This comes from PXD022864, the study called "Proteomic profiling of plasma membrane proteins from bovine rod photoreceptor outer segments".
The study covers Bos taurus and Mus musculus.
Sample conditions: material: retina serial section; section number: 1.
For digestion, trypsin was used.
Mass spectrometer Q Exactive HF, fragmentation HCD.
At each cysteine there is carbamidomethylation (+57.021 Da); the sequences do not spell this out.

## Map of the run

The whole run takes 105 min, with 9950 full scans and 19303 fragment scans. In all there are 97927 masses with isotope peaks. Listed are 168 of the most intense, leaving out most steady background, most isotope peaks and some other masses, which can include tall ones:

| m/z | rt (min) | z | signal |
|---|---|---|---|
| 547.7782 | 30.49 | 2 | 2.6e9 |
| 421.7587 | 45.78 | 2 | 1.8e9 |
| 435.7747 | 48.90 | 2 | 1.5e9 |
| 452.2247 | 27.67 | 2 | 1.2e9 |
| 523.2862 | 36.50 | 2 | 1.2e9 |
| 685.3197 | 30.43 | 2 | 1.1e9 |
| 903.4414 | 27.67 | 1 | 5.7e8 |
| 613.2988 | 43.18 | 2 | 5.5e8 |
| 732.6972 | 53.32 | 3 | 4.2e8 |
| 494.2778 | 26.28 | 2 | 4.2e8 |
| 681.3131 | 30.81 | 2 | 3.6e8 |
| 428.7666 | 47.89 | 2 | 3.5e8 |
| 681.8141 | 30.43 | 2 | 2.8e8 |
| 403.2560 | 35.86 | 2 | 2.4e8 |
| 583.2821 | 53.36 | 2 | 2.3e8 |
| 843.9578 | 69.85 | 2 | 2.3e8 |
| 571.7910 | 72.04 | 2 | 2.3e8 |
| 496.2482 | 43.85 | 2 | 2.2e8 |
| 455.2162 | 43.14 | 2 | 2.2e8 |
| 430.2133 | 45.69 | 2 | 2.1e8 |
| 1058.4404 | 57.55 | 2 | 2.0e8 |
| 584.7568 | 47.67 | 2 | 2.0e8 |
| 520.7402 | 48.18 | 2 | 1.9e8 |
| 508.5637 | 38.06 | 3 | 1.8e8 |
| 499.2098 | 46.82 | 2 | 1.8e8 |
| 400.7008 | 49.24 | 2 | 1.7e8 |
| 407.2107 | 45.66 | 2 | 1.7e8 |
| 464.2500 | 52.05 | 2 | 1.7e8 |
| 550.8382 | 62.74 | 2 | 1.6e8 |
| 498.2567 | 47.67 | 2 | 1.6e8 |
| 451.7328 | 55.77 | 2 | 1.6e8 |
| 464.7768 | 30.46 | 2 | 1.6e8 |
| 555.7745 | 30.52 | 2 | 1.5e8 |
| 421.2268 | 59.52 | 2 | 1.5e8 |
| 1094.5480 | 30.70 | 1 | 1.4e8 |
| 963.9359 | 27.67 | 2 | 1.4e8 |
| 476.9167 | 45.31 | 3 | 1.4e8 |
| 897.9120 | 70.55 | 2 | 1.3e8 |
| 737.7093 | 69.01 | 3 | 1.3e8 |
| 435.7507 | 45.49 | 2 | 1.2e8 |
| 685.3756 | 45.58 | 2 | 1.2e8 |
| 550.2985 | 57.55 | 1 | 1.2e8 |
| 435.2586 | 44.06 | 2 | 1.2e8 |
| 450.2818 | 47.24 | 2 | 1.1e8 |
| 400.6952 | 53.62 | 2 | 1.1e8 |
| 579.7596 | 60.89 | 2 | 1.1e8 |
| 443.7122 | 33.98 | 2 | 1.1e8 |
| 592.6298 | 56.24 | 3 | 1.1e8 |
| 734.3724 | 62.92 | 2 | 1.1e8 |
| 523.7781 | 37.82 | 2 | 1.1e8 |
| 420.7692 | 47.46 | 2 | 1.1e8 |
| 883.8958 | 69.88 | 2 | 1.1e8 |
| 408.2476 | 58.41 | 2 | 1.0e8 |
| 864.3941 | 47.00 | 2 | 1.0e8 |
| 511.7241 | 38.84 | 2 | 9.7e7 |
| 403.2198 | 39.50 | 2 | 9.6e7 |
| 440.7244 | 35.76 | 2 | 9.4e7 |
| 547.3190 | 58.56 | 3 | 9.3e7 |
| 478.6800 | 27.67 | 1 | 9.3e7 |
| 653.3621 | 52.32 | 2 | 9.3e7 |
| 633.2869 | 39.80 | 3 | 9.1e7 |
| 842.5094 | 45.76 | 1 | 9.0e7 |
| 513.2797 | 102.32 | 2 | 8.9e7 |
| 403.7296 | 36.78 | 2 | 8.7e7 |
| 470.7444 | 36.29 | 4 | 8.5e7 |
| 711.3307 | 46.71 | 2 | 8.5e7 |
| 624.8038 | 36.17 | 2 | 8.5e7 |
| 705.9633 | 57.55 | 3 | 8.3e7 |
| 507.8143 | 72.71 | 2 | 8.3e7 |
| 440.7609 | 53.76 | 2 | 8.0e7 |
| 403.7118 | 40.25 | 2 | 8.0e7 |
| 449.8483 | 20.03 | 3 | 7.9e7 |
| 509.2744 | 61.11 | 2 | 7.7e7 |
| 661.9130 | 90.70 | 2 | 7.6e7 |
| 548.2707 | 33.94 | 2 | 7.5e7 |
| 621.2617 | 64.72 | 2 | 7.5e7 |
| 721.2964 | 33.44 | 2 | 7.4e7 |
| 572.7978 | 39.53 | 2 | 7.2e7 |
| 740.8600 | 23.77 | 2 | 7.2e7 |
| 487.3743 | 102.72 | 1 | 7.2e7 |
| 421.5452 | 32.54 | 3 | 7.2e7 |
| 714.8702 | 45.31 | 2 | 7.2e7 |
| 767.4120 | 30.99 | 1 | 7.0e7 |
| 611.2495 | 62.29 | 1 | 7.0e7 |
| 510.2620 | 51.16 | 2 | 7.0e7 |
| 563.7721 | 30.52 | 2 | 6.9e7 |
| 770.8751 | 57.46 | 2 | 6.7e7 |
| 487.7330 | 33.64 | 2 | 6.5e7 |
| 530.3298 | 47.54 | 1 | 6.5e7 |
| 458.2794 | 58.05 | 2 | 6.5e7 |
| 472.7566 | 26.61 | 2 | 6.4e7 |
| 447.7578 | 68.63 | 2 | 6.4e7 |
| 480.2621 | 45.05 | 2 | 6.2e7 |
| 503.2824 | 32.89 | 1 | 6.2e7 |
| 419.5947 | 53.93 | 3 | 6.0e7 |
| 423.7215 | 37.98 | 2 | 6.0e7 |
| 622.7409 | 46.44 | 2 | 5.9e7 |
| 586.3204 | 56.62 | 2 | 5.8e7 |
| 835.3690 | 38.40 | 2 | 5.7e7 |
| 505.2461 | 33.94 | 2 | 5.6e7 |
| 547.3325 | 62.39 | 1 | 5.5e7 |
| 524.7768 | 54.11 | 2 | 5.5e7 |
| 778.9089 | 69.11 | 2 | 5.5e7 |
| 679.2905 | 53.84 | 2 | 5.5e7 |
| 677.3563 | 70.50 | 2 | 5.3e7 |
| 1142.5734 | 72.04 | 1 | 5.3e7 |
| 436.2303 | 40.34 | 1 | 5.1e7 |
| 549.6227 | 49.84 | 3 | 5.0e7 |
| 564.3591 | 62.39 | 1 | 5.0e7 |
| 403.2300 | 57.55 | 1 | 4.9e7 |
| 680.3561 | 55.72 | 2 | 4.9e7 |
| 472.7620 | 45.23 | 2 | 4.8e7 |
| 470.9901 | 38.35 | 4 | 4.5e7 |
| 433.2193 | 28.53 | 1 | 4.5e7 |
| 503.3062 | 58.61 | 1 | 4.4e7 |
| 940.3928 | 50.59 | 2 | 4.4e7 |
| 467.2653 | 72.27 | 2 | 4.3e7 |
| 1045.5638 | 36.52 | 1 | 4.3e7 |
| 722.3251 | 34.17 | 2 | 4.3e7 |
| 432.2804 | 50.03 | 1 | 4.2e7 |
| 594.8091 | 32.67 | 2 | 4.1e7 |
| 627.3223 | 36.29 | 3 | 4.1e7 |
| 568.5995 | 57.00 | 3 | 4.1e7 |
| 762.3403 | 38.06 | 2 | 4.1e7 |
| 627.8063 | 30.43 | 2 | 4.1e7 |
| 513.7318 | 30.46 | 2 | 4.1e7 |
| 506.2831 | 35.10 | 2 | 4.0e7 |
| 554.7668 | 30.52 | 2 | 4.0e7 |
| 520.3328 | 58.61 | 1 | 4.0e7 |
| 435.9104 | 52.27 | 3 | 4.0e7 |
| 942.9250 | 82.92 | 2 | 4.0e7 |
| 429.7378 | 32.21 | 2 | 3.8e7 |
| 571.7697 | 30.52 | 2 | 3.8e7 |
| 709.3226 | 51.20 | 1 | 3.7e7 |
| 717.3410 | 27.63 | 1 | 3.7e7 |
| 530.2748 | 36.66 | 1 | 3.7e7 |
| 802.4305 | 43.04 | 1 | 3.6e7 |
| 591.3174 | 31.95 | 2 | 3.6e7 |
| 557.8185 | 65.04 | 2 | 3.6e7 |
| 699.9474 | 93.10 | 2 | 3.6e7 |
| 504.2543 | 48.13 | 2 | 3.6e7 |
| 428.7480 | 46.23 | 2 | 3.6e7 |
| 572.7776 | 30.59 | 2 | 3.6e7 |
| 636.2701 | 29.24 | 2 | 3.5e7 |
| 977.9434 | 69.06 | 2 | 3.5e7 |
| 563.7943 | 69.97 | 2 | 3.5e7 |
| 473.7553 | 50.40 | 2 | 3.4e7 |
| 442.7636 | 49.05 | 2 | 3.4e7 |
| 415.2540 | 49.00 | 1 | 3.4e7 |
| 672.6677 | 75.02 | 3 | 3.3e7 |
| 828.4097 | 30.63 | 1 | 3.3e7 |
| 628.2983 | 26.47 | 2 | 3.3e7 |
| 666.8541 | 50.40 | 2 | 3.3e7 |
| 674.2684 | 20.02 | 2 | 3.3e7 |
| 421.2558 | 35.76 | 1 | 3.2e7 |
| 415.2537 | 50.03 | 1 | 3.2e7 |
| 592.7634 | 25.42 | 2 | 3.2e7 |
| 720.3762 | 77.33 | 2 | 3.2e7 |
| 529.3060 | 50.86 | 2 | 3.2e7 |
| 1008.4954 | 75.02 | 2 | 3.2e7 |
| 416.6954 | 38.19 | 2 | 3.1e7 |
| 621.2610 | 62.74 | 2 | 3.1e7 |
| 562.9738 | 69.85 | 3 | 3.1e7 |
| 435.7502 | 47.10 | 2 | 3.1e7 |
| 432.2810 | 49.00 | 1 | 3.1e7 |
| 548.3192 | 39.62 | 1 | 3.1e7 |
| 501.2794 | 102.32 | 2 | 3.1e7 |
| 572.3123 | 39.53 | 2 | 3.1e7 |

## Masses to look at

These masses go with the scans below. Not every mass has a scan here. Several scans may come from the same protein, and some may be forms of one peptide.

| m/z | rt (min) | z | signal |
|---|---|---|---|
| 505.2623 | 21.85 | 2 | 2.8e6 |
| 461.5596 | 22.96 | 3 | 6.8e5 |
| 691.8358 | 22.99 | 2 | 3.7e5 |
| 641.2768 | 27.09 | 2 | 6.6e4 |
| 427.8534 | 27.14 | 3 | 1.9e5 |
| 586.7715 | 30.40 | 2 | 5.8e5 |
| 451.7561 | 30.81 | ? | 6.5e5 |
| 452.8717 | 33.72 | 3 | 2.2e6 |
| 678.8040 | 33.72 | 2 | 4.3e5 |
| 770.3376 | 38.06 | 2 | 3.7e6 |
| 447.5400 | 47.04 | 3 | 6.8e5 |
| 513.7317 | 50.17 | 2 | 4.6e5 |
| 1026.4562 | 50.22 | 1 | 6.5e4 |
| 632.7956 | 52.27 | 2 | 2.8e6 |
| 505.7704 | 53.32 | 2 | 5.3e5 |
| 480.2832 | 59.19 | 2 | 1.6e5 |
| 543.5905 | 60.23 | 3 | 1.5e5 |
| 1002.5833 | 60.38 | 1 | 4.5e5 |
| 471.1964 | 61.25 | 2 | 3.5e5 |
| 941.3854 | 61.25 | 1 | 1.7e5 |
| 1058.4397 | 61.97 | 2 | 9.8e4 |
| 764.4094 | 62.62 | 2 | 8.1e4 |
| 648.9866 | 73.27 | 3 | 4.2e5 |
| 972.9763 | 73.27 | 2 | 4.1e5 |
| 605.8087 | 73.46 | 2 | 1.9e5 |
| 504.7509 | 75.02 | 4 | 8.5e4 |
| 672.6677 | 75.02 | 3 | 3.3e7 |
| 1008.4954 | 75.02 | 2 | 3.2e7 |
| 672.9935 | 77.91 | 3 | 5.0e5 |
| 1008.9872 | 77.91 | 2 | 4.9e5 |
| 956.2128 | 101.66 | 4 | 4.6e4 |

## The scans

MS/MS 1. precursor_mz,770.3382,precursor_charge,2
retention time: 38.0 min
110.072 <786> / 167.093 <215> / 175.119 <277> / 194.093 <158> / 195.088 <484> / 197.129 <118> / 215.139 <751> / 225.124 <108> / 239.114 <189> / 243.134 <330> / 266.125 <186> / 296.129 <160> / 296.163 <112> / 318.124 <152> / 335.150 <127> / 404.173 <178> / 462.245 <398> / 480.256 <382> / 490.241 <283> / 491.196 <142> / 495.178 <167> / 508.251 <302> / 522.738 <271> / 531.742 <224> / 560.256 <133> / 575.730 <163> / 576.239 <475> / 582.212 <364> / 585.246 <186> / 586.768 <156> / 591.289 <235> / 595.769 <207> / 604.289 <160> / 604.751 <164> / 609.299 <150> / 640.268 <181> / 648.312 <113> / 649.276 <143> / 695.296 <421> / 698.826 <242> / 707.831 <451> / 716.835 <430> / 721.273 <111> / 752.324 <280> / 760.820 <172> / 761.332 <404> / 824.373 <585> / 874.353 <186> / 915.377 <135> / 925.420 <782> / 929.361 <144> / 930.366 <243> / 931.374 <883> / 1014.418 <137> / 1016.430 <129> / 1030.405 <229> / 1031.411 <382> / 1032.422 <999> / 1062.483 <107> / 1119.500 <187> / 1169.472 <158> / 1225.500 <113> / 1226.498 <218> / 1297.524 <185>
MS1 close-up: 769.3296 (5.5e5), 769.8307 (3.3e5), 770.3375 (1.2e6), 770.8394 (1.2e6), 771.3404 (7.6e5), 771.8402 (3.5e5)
Ranked matches: no confident match

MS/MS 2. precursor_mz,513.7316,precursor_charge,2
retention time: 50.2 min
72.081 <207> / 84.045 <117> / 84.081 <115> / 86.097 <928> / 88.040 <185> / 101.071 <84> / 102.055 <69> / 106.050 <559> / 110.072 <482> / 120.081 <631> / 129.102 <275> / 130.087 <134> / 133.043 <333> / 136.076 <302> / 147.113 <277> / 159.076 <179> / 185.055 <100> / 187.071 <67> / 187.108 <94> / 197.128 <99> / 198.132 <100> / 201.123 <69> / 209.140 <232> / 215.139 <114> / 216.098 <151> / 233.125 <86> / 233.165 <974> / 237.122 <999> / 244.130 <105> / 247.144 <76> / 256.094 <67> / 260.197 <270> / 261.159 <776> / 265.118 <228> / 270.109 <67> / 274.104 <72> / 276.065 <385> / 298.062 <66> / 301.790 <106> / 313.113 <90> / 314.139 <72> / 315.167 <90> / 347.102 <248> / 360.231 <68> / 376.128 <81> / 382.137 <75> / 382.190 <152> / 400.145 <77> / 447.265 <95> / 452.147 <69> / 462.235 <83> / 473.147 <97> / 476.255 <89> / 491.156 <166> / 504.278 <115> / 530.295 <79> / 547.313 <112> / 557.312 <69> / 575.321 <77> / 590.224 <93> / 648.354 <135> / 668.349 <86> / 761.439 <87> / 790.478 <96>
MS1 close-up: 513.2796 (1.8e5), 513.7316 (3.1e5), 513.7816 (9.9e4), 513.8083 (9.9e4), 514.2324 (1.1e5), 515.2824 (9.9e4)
Ranked matches:
1) LFVSGACDAS 99%
Peaks accounted for:
106.050: y1
452.147: y4
261.159: b2
360.231: b3
447.265: b4
504.278: b5
575.321: b6
88.040: y1-H2O
159.076: y2-H2O
274.104: y3-H2O
557.312: b6-H2O
233.165: a2
216.098: SGA internal
244.130: VSG internal
315.167: VSGA internal
347.102: ACD internal
376.128: SGAC internal
72.081: imm(V)
86.097: imm(L/I)
120.081: imm(F)
133.043: imm(C(cam))

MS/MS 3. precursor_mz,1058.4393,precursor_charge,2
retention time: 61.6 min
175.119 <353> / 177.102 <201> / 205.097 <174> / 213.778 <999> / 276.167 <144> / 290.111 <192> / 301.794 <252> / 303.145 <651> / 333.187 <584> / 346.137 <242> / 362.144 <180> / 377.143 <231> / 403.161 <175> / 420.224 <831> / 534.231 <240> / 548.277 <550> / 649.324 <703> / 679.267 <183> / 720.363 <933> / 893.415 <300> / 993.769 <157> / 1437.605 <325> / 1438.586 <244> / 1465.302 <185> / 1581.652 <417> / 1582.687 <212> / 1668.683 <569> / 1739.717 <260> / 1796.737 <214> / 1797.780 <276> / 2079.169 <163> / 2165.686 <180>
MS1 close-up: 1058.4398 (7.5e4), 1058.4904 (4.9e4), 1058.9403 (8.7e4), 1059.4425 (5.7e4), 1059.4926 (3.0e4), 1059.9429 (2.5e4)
Ranked matches: unidentified

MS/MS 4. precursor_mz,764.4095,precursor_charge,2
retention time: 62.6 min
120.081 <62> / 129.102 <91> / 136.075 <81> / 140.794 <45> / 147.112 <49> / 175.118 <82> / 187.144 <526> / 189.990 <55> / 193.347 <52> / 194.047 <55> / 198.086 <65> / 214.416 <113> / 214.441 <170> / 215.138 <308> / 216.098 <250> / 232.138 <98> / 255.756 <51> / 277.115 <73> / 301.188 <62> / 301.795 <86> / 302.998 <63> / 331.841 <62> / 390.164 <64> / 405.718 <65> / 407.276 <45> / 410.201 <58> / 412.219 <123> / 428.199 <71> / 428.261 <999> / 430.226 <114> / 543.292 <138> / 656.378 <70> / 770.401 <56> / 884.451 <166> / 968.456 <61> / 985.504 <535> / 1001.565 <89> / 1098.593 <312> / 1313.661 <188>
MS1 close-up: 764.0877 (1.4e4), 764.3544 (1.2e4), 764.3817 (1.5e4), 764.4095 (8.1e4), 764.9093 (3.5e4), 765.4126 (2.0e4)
Ranked matches:
1) TLSQITNNIDPVGR 99%
Peaks accounted for:
175.118: y1
232.138: y2
428.261: y4
543.292: y5
656.378: y6
770.401: y7
884.451: y8
985.504: y9
1098.593: y10
1313.661: y12
215.138: b2
430.226: b4
412.219: b4-H2O
187.144: a2
198.086: SQ-H2O internal
216.098: SQ internal

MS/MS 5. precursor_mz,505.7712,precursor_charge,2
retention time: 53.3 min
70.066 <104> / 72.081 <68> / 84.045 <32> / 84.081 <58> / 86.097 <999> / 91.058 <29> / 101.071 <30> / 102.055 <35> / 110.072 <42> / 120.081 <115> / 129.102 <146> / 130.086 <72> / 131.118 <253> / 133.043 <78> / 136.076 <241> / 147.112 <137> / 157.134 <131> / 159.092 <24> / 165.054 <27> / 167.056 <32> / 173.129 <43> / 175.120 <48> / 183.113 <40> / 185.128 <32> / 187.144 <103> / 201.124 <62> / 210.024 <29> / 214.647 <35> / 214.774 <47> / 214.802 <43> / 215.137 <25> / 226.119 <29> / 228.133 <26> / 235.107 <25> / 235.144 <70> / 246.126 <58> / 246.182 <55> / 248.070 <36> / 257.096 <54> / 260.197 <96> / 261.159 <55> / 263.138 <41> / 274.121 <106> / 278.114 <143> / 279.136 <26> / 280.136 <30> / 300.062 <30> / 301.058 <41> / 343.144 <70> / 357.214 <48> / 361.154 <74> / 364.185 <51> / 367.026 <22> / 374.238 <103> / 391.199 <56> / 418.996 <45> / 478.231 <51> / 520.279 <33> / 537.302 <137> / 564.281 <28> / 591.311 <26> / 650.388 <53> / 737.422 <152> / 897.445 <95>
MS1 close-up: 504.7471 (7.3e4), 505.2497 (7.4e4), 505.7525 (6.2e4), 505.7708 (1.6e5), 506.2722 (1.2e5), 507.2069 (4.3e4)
Ranked matches:
1) ICSIYNLK 99%
Peaks accounted for:
147.112: y1
260.197: y2
374.238: y3
537.302: y4
650.388: y5
737.422: y6
897.445: y7
274.121: b2
361.154: b3
129.102: y1-H2O
130.086: y1-NH3
357.214: y3-NH3
520.279: y4-NH3
343.144: b3-H2O
246.126: a2
173.129: SI-CO internal
183.113: SI-H2O internal
201.124: SI internal
228.133: NL internal
248.070: CS internal
278.114: YN internal
364.185: SIY internal
391.199: IYN internal
478.231: SIYN internal
84.081: imm(K-NH3)
86.097: imm(L/I)
133.043: imm(C(cam))
136.076: imm(Y)

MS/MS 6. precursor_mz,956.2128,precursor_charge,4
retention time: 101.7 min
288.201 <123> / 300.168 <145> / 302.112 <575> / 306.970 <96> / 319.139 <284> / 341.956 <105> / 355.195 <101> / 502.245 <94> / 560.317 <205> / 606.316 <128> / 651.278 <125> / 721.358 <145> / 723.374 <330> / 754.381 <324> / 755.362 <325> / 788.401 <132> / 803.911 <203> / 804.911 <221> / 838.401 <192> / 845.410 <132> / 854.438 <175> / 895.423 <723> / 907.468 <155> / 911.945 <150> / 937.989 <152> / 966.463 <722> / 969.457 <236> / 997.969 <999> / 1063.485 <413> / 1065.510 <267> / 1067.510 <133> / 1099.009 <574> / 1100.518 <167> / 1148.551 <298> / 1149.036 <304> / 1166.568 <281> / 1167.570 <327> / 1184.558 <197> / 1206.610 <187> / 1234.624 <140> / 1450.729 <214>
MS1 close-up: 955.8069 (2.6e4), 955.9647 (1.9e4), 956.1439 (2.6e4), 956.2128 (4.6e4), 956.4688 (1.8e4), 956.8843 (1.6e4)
Ranked matches:
1) AGVLAGHDNRVSCLGVTDDGMAVATGSWDSFLKIWN with an M+2 precursor 90%
Peaks accounted for:
319.139: y2
560.317: y4
721.358: b8
1450.729: b14
754.381: b15++
803.911: b16++
854.438: b17++
911.945: b18++
969.457: b19++
997.969: b20++
1063.485: b21++
1099.009: b22++
1148.551: b23++
302.112: y2-NH3
300.168: IW internal

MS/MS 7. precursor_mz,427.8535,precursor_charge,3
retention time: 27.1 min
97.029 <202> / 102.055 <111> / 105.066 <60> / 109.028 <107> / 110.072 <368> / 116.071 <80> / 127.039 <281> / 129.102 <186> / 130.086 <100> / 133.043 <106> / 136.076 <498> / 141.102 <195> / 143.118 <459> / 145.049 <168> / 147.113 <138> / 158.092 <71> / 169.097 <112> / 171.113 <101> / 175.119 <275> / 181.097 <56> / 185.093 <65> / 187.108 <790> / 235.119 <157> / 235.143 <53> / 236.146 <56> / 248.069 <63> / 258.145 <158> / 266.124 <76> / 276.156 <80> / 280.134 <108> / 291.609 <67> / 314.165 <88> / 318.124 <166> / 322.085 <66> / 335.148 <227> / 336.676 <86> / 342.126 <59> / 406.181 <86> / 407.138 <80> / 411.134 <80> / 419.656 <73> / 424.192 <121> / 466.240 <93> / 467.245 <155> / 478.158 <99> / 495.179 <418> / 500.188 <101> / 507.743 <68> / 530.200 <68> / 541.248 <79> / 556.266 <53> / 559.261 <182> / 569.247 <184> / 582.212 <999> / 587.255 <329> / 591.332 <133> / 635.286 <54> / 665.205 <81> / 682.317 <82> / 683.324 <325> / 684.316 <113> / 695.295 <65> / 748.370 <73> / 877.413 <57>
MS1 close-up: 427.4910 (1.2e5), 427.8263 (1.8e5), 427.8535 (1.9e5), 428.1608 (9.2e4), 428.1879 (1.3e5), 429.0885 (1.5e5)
Ranked matches:
1) AGHTGYLSCCR 99%
Peaks accounted for:
175.119: y1
335.148: y2
495.179: y3
582.212: y4
291.609: y4++
695.295: y5
266.124: b3
424.192: b5
587.255: b6
158.092: y1-NH3
318.124: y2-NH3
478.158: y3-NH3
406.181: b5-H2O
569.247: b6-H2O
559.261: a6
110.072: imm(H)
133.043: imm(C(cam))
136.076: imm(Y)

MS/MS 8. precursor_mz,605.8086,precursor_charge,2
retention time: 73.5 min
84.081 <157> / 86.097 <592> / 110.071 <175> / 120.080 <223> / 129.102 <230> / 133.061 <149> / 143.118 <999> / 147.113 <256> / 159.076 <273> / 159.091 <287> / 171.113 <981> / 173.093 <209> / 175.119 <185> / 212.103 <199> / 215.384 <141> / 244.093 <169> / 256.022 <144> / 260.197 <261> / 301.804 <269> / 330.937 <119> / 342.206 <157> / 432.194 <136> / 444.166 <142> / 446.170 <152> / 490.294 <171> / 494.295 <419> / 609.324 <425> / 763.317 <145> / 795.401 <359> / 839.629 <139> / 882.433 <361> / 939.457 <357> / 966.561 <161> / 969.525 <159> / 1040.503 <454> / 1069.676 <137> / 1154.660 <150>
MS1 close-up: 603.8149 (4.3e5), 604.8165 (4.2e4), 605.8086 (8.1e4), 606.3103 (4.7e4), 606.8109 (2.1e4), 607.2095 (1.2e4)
Ranked matches:
1) VATGSWDSFLK 99%
Peaks accounted for:
147.113: y1
260.197: y2
494.295: y4
609.324: y5
795.401: y6
882.433: y7
939.457: y8
1040.503: y9
171.113: b2
129.102: y1-H2O
143.118: a2
159.076: TG internal
173.093: AT internal
84.081: imm(K-NH3)
86.097: imm(L/I)
120.080: imm(F)
159.091: imm(W)

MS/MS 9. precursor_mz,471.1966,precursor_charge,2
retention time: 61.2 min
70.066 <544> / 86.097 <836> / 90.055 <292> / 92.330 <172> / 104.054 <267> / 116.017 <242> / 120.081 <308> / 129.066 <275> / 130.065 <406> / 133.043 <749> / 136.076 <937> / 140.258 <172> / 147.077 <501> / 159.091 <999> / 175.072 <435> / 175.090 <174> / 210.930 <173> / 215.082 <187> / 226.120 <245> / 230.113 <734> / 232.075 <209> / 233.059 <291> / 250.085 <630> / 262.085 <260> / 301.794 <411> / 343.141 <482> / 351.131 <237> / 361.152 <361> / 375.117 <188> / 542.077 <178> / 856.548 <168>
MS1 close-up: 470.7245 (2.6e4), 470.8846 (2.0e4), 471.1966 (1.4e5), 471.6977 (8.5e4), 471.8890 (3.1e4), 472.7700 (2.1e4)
Ranked matches:
1) SSWVMTCA 99%
Peaks accounted for:
90.055: y1
250.085: y2
351.131: y3
175.072: b2
361.152: b3
232.075: y2-H2O
343.141: b3-H2O
147.077: a2
104.054: imm(M)
133.043: imm(C(cam))
159.091: imm(W)

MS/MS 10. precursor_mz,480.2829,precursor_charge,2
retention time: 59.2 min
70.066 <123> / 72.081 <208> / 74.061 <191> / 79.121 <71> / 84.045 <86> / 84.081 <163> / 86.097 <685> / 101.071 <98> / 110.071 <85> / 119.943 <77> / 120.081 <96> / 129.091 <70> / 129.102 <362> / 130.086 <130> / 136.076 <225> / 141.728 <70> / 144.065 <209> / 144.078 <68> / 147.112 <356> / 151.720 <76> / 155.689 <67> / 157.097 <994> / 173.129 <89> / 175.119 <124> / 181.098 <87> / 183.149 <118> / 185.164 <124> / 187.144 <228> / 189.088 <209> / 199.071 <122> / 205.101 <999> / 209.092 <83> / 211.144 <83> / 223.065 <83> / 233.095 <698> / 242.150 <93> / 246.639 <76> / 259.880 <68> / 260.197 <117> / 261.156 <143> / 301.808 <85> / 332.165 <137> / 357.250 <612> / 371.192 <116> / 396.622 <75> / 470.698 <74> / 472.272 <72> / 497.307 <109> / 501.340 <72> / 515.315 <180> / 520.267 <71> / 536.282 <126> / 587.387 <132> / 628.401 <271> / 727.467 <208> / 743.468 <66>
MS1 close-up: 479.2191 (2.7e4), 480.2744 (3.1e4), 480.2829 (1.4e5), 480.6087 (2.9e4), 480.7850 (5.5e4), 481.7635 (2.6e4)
Ranked matches:
1) TMVLGTPLK 99%
Peaks accounted for:
147.112: y1
260.197: y2
357.250: y3
515.315: y5
628.401: y6
727.467: y7
233.095: b2
332.165: b3
129.102: y1-H2O
130.086: y1-NH3
497.307: y5-H2O
74.061: a1
205.101: a2
183.149: PL-CO internal
211.144: PL internal
70.066: imm(P)
72.081: imm(V)
84.081: imm(K-NH3)
86.097: imm(L/I)

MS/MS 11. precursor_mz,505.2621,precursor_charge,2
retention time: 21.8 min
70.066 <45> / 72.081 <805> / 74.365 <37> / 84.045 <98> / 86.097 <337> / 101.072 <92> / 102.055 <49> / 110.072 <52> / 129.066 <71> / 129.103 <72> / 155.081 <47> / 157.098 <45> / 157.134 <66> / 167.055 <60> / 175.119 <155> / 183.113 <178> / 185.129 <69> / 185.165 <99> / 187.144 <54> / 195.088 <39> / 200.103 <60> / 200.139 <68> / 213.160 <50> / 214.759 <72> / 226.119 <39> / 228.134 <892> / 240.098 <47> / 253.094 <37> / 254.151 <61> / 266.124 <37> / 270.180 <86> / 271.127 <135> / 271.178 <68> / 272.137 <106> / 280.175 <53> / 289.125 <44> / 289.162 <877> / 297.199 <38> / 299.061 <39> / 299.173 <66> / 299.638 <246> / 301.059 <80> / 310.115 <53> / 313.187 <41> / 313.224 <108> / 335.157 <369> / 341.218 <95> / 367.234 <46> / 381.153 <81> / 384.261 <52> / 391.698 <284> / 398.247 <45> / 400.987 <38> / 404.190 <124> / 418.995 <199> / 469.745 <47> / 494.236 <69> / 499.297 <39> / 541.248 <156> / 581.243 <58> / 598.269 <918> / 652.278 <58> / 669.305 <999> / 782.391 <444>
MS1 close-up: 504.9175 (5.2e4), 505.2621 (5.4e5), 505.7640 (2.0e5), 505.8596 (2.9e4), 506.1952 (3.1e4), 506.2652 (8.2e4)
Ranked matches:
1) AGVLAGHDNR 99%
Peaks accounted for:
175.119: y1
289.162: y2
404.190: y3
541.248: y4
598.269: y5
299.638: y5++
669.305: y6
335.157: y6++
782.391: y7
391.698: y7++
469.745: y9++
129.066: b2
228.134: b3
341.218: b4
272.137: y2-NH3
581.243: y5-NH3
652.278: y6-NH3
101.072: a2
200.139: a3
313.224: a4
129.103: GV-CO internal
157.098: GV internal
157.134: LA-CO internal
185.129: LA internal
185.165: VL-CO internal
195.088: GH internal
213.160: VL internal
253.094: HD internal
266.124: AGH internal
270.180: GVL internal
310.115: GHD internal
381.153: AGHD internal
72.081: imm(V)
86.097: imm(L/I)
110.072: imm(H)

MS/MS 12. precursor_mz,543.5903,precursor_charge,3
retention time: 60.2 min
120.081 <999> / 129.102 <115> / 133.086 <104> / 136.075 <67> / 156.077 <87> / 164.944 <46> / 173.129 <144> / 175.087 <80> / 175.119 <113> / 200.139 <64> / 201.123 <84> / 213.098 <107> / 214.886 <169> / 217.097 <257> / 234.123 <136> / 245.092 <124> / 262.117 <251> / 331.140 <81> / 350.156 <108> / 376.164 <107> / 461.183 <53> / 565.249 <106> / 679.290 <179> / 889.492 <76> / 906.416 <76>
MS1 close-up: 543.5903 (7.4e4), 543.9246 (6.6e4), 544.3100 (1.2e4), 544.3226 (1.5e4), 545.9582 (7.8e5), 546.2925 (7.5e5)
Ranked matches:
1) FNNFSLNLNTNHGH 99%
Peaks accounted for:
156.077: y1
213.098: y2
350.156: y3
565.249: y5
679.290: y6
906.416: y8
262.117: b2
376.164: b3
331.140: y6-H2O++
245.092: b2-NH3
234.123: a2
173.129: SL-CO internal
201.123: SL internal
120.081: imm(F)

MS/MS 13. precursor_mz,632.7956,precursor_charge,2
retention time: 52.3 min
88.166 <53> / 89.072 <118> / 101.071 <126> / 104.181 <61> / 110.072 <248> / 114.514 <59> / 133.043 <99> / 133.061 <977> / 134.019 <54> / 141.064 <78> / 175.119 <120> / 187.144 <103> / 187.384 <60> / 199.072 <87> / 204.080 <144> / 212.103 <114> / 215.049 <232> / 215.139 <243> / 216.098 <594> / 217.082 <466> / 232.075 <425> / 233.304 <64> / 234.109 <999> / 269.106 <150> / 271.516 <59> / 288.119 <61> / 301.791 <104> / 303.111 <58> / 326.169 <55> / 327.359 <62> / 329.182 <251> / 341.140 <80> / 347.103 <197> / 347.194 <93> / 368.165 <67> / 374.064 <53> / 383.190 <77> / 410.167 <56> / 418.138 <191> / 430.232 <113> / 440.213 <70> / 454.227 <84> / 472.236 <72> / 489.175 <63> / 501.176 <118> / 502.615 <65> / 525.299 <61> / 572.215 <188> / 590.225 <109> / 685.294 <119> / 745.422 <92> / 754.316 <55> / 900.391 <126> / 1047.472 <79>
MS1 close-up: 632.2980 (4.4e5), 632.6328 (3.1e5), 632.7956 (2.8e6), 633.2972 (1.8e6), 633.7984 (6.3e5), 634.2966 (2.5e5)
Ranked matches:
1) ACADATLSQITN 99%
Peaks accounted for:
133.061: y1
234.109: y2
347.194: y3
232.075: b2
303.111: b3
418.138: b4
489.175: b5
590.225: b6
216.098: y2-H2O
217.082: y2-NH3
329.182: y3-H2O
572.215: b6-H2O
685.294: b7-H2O
900.391: b9-H2O
204.080: a2
187.144: TL-CO internal
215.139: TL internal
288.119: DAT internal
347.103: CAD internal
430.232: TLSQ internal
101.071: imm(Q)
133.043: imm(C(cam))

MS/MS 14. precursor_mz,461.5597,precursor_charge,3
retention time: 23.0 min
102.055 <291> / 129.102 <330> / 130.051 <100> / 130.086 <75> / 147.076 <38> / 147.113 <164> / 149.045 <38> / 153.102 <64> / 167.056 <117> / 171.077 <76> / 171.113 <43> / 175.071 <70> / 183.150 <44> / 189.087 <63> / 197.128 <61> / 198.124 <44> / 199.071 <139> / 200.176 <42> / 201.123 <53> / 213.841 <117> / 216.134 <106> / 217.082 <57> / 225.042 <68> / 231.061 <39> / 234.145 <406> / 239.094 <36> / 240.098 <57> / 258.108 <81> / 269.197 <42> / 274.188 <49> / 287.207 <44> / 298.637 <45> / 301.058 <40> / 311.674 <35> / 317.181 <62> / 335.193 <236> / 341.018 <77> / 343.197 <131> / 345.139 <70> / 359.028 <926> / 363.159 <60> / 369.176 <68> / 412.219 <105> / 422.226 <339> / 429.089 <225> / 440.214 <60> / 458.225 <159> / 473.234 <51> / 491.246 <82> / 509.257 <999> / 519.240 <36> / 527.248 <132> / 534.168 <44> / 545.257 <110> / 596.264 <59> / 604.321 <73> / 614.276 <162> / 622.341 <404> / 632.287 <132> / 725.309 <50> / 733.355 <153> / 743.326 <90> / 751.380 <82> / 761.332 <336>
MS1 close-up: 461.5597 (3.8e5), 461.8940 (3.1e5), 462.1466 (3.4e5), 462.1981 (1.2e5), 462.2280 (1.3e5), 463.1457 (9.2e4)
Ranked matches:
1) KVDDSSELSSTSK 99%
Peaks accounted for:
147.113: y1
234.145: y2
335.193: y3
422.226: y4
509.257: y5
622.341: y6
311.674: y6++
751.380: y7
343.197: b3
458.225: b4
545.257: b5
632.287: b6
761.332: b7
129.102: y1-H2O
130.086: y1-NH3
216.134: y2-H2O
317.181: y3-H2O
491.246: y5-H2O
440.214: b4-H2O
527.248: b5-H2O
614.276: b6-H2O
743.326: b7-H2O
200.176: a2
147.076: SS-CO internal
171.077: ST-H2O internal
175.071: SS internal
189.087: ST internal
199.071: SE-H2O internal
201.123: LS internal
217.082: SE internal
231.061: DD internal
102.055: imm(E)

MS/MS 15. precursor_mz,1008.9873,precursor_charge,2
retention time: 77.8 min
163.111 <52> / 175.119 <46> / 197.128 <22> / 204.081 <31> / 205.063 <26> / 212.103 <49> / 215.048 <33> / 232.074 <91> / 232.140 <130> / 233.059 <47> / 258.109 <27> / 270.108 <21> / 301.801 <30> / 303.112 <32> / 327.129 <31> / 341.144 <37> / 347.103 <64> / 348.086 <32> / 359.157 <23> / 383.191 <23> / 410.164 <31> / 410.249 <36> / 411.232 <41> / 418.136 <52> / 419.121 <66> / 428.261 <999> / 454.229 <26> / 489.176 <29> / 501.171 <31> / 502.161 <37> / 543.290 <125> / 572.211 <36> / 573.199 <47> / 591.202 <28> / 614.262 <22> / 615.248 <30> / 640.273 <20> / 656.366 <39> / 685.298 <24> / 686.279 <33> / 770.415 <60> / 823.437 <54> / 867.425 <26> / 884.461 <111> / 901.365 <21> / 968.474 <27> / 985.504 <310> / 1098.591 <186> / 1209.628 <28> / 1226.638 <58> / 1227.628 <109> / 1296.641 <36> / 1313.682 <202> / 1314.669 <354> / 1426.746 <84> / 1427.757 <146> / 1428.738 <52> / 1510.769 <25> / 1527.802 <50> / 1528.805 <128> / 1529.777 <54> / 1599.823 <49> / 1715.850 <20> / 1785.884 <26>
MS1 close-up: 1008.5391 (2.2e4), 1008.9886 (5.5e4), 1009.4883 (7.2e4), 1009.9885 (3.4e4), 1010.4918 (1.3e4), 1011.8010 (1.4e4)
Compared with scan 4, this peptide measures about 489.16 Da heavier. The peaks in common include that scan's y2, y4, y5, y6, y7, y8, y9 and y10.
Ranked matches:
1) ACADATLSQ(deam)ITNNIDPVGR 98%
Peaks accounted for:
175.119: y1
232.140: y2
428.261: y4
543.290: y5
656.366: y6
770.415: y7
884.461: y8
985.504: y9
1098.591: y10
1227.628: y11
1314.669: y12
1427.757: y13
1528.805: y14
1599.823: y15
1785.884: y17
232.074: b2
303.112: b3
418.136: b4
489.176: b5
410.249: y4-H2O
411.232: y4-NH3
867.425: y8-NH3
968.474: y9-NH3
1209.628: y11-H2O
1296.641: y12-H2O
1510.769: y14-H2O
572.211: b6-H2O
685.298: b7-H2O
901.365: b9-H2O
204.081: a2
197.128: PV internal
258.109: ADA internal
347.103: CAD internal
359.157: ADAT internal

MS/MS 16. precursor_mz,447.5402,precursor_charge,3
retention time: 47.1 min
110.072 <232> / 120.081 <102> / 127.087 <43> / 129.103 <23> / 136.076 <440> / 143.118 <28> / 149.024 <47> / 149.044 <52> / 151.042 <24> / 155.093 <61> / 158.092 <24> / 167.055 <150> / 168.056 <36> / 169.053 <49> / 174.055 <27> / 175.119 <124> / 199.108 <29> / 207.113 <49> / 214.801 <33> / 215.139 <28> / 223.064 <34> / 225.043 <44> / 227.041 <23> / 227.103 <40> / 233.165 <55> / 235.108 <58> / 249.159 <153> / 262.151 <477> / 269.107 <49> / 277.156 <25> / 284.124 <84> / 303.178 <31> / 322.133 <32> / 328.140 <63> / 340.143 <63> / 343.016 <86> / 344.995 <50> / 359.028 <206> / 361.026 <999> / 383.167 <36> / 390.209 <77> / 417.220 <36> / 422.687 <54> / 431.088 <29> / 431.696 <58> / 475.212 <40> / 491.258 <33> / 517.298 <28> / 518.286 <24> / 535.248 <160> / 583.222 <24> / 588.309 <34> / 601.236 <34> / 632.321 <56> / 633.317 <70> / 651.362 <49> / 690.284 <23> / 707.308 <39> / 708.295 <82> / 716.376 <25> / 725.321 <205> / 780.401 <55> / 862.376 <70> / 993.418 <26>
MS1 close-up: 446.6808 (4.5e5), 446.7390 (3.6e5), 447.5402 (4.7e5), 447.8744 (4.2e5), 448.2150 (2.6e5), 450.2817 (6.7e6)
Ranked matches:
1) IYAMHW(kyn)GTDSR 90%
Peaks accounted for:
175.119: y1
262.151: y2
535.248: y5
725.321: y6
862.376: y7
431.696: y7++
993.418: y8
277.156: b2
158.092: y1-NH3
707.308: y6-H2O
708.295: y6-NH3
422.687: y7-H2O++
249.159: a2
340.143: AMH internal
110.072: imm(H)
136.076: imm(Y)

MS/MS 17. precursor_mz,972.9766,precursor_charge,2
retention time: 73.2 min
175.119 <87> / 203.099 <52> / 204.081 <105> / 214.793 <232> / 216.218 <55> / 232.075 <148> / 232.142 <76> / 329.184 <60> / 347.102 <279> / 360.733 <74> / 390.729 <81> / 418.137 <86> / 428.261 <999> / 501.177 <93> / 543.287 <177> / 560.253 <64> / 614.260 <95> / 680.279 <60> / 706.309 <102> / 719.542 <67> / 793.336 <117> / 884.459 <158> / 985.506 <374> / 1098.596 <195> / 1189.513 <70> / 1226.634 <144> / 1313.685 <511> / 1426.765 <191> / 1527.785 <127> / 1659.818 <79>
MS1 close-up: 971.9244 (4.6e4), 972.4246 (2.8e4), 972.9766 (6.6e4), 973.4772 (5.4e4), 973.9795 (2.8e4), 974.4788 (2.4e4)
Compared with scan 4, the neutral mass is about 417.13 Da heavier. Shared peaks include that scan's y1, y2, y4, y5, y8, y9, y10 and y12.
Ranked matches:
1) CADATLSQITNNIDPVGR 99%
Peaks accounted for:
175.119: y1
232.142: y2
428.261: y4
543.287: y5
884.459: y8
985.506: y9
1098.596: y10
1226.634: y11
1313.685: y12
1426.765: y13
232.075: b2
347.102: b3
418.137: b4
501.177: b5-H2O
614.260: b6-H2O
204.081: a2
329.184: LSQ internal

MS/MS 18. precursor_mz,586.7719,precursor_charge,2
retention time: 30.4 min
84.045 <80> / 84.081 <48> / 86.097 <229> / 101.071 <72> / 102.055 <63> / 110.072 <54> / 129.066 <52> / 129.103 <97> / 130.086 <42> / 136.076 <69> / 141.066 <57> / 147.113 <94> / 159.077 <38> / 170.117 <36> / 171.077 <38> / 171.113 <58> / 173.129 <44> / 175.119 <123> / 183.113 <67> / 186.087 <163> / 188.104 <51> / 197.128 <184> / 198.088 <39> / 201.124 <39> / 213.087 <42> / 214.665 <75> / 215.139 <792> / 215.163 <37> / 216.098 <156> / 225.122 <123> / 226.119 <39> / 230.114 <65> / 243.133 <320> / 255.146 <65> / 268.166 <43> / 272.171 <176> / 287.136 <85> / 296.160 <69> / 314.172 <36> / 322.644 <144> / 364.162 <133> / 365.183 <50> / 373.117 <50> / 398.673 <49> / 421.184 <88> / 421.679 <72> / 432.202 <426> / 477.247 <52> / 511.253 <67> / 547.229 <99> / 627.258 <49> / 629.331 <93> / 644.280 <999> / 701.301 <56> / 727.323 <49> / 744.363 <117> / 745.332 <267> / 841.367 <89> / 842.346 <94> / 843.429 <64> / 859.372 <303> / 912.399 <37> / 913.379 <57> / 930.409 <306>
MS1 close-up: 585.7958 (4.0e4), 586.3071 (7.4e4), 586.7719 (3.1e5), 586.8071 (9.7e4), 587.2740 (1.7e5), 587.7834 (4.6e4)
Ranked matches:
1) ELANTPDCPR 99%
Peaks accounted for:
175.119: y1
272.171: y2
432.202: y3
547.229: y4
644.280: y5
322.644: y5++
745.332: y6
859.372: y7
930.409: y8
243.133: b2
314.172: b3
255.146: y2-NH3
627.258: y5-NH3
727.323: y6-H2O
364.162: y6-H2O++
841.367: y7-H2O
842.346: y7-NH3
421.184: y7-H2O++
421.679: y7-NH3++
912.399: y8-H2O
913.379: y8-NH3
225.122: b2-H2O
296.160: b3-H2O
511.253: b5-H2O
102.055: a1
215.139: a2
186.087: AN internal
188.104: NT-CO internal
198.088: NT-H2O internal
213.087: PD internal
216.098: NT internal
287.136: ANT internal
373.117: PDC internal
84.045: imm(E-H2O)
86.097: imm(L/I)

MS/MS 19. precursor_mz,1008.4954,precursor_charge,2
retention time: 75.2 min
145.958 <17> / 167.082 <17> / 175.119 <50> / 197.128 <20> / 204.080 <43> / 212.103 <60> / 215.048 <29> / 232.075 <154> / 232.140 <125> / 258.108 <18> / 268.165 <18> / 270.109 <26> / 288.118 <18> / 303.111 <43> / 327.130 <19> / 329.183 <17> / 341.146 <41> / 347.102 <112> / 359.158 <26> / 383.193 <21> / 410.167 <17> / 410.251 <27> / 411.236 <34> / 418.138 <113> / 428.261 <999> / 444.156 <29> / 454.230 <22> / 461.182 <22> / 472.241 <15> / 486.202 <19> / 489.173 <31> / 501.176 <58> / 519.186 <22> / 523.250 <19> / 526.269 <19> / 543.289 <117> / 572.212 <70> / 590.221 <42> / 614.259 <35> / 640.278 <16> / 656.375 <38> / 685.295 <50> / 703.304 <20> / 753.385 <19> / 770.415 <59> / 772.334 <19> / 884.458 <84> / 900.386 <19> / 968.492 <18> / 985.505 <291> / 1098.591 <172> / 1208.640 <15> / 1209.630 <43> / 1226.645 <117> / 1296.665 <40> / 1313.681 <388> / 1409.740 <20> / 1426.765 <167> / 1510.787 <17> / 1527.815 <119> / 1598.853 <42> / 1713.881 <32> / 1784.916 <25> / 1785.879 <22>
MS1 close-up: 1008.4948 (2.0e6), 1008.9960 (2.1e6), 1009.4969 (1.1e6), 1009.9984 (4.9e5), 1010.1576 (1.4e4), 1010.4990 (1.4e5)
Compared with scan 15, the neutral mass is about 0.98 Da lighter. The peaks in common include scan 15's y2, y4, y5, y6, y7, y8, y9 and y10. Shifted by that mass: scan 15's y11 to 1226.645, y12 to 1313.681, y13 to 1426.765, y14 to 1527.815, y15 to 1598.853.
Ranked matches:
1) ACADATLSQITNNIDPVGR 99%
Peaks accounted for:
175.119: y1
232.140: y2
428.261: y4
543.289: y5
656.375: y6
770.415: y7
884.458: y8
985.505: y9
1098.591: y10
1226.645: y11
1313.681: y12
1426.765: y13
1527.815: y14
1598.853: y15
1713.881: y16
1784.916: y17
232.075: b2
303.111: b3
418.138: b4
489.173: b5
590.221: b6
703.304: b7
410.251: y4-H2O
411.236: y4-NH3
753.385: y7-NH3
1208.640: y11-H2O
1209.630: y11-NH3
1296.665: y12-NH3
1409.740: y13-NH3
1510.787: y14-NH3
572.212: b6-H2O
685.295: b7-H2O
772.334: b8-H2O
900.386: b9-H2O
204.080: a2
461.182: a5
197.128: PV internal
258.108: ADA internal
270.109: DAT-H2O internal
288.118: DAT internal
329.183: LSQ internal
347.102: CAD internal
359.158: ADAT internal

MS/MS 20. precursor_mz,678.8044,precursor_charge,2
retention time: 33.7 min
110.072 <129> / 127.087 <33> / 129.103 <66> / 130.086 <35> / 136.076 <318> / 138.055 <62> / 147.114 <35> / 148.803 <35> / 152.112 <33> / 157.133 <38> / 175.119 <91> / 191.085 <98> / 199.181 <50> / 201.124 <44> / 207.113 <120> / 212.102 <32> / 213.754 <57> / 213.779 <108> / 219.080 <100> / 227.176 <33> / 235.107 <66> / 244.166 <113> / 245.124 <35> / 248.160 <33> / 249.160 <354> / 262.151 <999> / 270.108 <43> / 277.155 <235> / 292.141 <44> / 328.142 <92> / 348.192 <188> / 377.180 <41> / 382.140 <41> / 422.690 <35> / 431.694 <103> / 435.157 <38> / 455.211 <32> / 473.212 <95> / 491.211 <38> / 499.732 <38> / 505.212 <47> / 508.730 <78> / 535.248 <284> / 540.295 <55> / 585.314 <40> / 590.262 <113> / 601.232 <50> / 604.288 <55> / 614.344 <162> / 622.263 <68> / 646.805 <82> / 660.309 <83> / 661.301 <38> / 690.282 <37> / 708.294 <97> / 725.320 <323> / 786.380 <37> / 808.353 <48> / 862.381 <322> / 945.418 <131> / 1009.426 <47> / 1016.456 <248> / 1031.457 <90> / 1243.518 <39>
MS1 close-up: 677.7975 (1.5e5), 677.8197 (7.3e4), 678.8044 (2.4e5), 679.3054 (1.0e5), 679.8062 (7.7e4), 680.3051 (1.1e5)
Against scan 16, the neutral mass is about 16.00 Da heavier. The peaks in common include that scan's b2, y1, y2, y5, y6, y7 and y7++. Shifted by that mass: that scan's y8 to 1009.426.
Ranked matches:
1) IYAM(ox)HW(kyn)GTDSR 90%
Peaks accounted for:
175.119: y1
262.151: y2
377.180: y3
535.248: y5
725.320: y6
862.381: y7
431.694: y7++
1009.426: y8
505.212: y8++
1243.518: y10
622.263: y10++
277.155: b2
348.192: b3
245.124: y2-NH3
708.294: y6-NH3
422.690: y7-H2O++
945.418: y8-CH4SO
473.212: y8-CH4SO++
1016.456: y9-CH4SO
590.262: y10-CH4SO++
1031.457: b9-CH4SO
249.160: a2
646.805: prec-CH4SO++
191.085: AM(ox)-CO internal
207.113: YA-CO internal
219.080: AM(ox) internal
235.107: YA internal
328.142: HW(kyn) internal
110.072: imm(H)
136.076: imm(Y)

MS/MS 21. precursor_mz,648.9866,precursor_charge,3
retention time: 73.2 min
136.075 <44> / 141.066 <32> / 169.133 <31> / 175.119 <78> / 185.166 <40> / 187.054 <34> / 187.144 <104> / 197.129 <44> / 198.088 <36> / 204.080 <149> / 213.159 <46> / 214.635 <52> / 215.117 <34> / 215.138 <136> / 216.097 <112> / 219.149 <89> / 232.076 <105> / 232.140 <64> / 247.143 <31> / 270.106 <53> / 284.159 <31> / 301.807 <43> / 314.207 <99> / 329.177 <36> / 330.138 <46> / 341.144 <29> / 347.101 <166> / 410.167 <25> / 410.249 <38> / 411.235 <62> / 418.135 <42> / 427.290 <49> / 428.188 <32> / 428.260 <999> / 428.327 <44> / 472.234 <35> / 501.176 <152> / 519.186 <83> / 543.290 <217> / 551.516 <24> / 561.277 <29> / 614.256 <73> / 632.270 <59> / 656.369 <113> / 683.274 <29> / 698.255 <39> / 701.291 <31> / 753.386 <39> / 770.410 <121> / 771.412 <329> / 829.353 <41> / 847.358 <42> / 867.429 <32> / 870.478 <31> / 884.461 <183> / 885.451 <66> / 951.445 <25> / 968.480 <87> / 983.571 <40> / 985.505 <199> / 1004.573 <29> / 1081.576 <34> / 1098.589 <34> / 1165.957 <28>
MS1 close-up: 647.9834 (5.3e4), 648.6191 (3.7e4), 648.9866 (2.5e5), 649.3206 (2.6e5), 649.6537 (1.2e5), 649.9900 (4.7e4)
Same neutral mass as scan 17, at another charge and at about the same time. Shared peaks include that scan's b4, y1, y2, y4, y5, y8, y9 and y10.
Ranked matches:
1) CADATLSQITNNIDPVGR 99%
Peaks accounted for:
175.119: y1
232.140: y2
428.260: y4
214.635: y4++
543.290: y5
656.369: y6
770.410: y7
884.461: y8
985.505: y9
1098.589: y10
232.076: b2
347.101: b3
418.135: b4
519.186: b5
632.270: b6
847.358: b8
215.117: y2-NH3
410.249: y4-H2O
411.235: y4-NH3
753.386: y7-NH3
867.429: y8-NH3
968.480: y9-NH3
1081.576: y10-NH3
501.176: b5-H2O
614.256: b6-H2O
701.291: b7-H2O
829.353: b8-H2O
204.080: a2
169.133: PV-CO internal
187.144: TL-CO internal
197.129: PV internal
198.088: SQ-H2O internal
215.138: TL internal
216.097: SQ internal
330.138: TNN internal

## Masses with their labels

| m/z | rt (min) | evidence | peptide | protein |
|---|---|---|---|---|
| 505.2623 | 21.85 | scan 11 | AGVLAGHDNR | Gnb1 (or a close relative) |
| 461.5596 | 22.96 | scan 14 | KVDDSSELSSTSK | Opn1mw |
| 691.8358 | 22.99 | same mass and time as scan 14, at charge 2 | KVDDSSELSSTSK | Opn1mw |
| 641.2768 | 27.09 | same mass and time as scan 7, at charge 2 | AGHTGYLSCCR | Gnb1 |
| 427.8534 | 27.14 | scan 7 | AGHTGYLSCCR | Gnb1 |
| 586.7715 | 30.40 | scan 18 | ELANTPDCPR | Pitpnb |
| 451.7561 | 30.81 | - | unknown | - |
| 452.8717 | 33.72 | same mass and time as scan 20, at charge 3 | IYAM(ox)HW(kyn)GTDSR | Gnb1 (or a close relative) |
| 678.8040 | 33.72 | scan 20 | IYAM(ox)HW(kyn)GTDSR | Gnb1 (or a close relative) |
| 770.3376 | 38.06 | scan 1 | unknown | - |
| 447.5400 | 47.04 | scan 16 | IYAMHW(kyn)GTDSR | Gnb1 (or a close relative) |
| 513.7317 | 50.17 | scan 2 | LFVSGACDAS | Gnb1 |
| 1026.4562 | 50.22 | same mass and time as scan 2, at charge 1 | LFVSGACDAS | Gnb1 |
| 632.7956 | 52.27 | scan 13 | ACADATLSQITN | Gnb1 |
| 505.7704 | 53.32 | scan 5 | ICSIYNLK | Gnb1 (or a close relative) |
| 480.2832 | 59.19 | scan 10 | TMVLGTPLK | Cdhr1 |
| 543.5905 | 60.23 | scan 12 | FNNFSLNLNTNHGH | Gpi |
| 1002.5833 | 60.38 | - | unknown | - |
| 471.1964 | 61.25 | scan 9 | SSWVMTCA | Gnb1 (or a close relative) |
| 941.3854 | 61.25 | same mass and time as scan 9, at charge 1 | SSWVMTCA | Gnb1 (or a close relative) |
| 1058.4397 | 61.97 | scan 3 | unknown | - |
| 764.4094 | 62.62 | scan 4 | TLSQITNNIDPVGR | Gnb1 |
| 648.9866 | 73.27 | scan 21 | CADATLSQITNNIDPVGR | Gnb1 |
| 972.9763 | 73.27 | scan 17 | CADATLSQITNNIDPVGR | Gnb1 |
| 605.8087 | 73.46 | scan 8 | VATGSWDSFLK | Gnb1 (or a close relative) |
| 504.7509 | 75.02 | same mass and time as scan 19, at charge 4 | ACADATLSQITNNIDPVGR | Gnb1 |
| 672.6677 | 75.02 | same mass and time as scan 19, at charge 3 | ACADATLSQITNNIDPVGR | Gnb1 |
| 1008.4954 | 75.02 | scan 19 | ACADATLSQITNNIDPVGR | Gnb1 |
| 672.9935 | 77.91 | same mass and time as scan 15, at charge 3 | ACADATLSQ(deam)ITNNIDPVGR | Gnb1 |
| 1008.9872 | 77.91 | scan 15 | ACADATLSQ(deam)ITNNIDPVGR | Gnb1 |
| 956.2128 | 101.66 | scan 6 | AGVLAGHDNRVSCLGVTDDGMAVATGSWDSFLKIWN with an M+2 precursor | Gnb1 (or a close relative) |

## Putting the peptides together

- Scans 2, 4, 5, 6, 7, 8, 9, 11, 13, 15, 16, 17, 19, 20 and 21: 12 peptides of Guanine nucleotide-binding protein G(I)/G(S)/G(T) subunit beta-1 (Gnb1, P62874). These scans cover residues 24-42, 58-68, 97-104, 120-127, 140-150, 198-207 and 305-340 of its 340 residues. 6 of the peptides could also come from a close relative.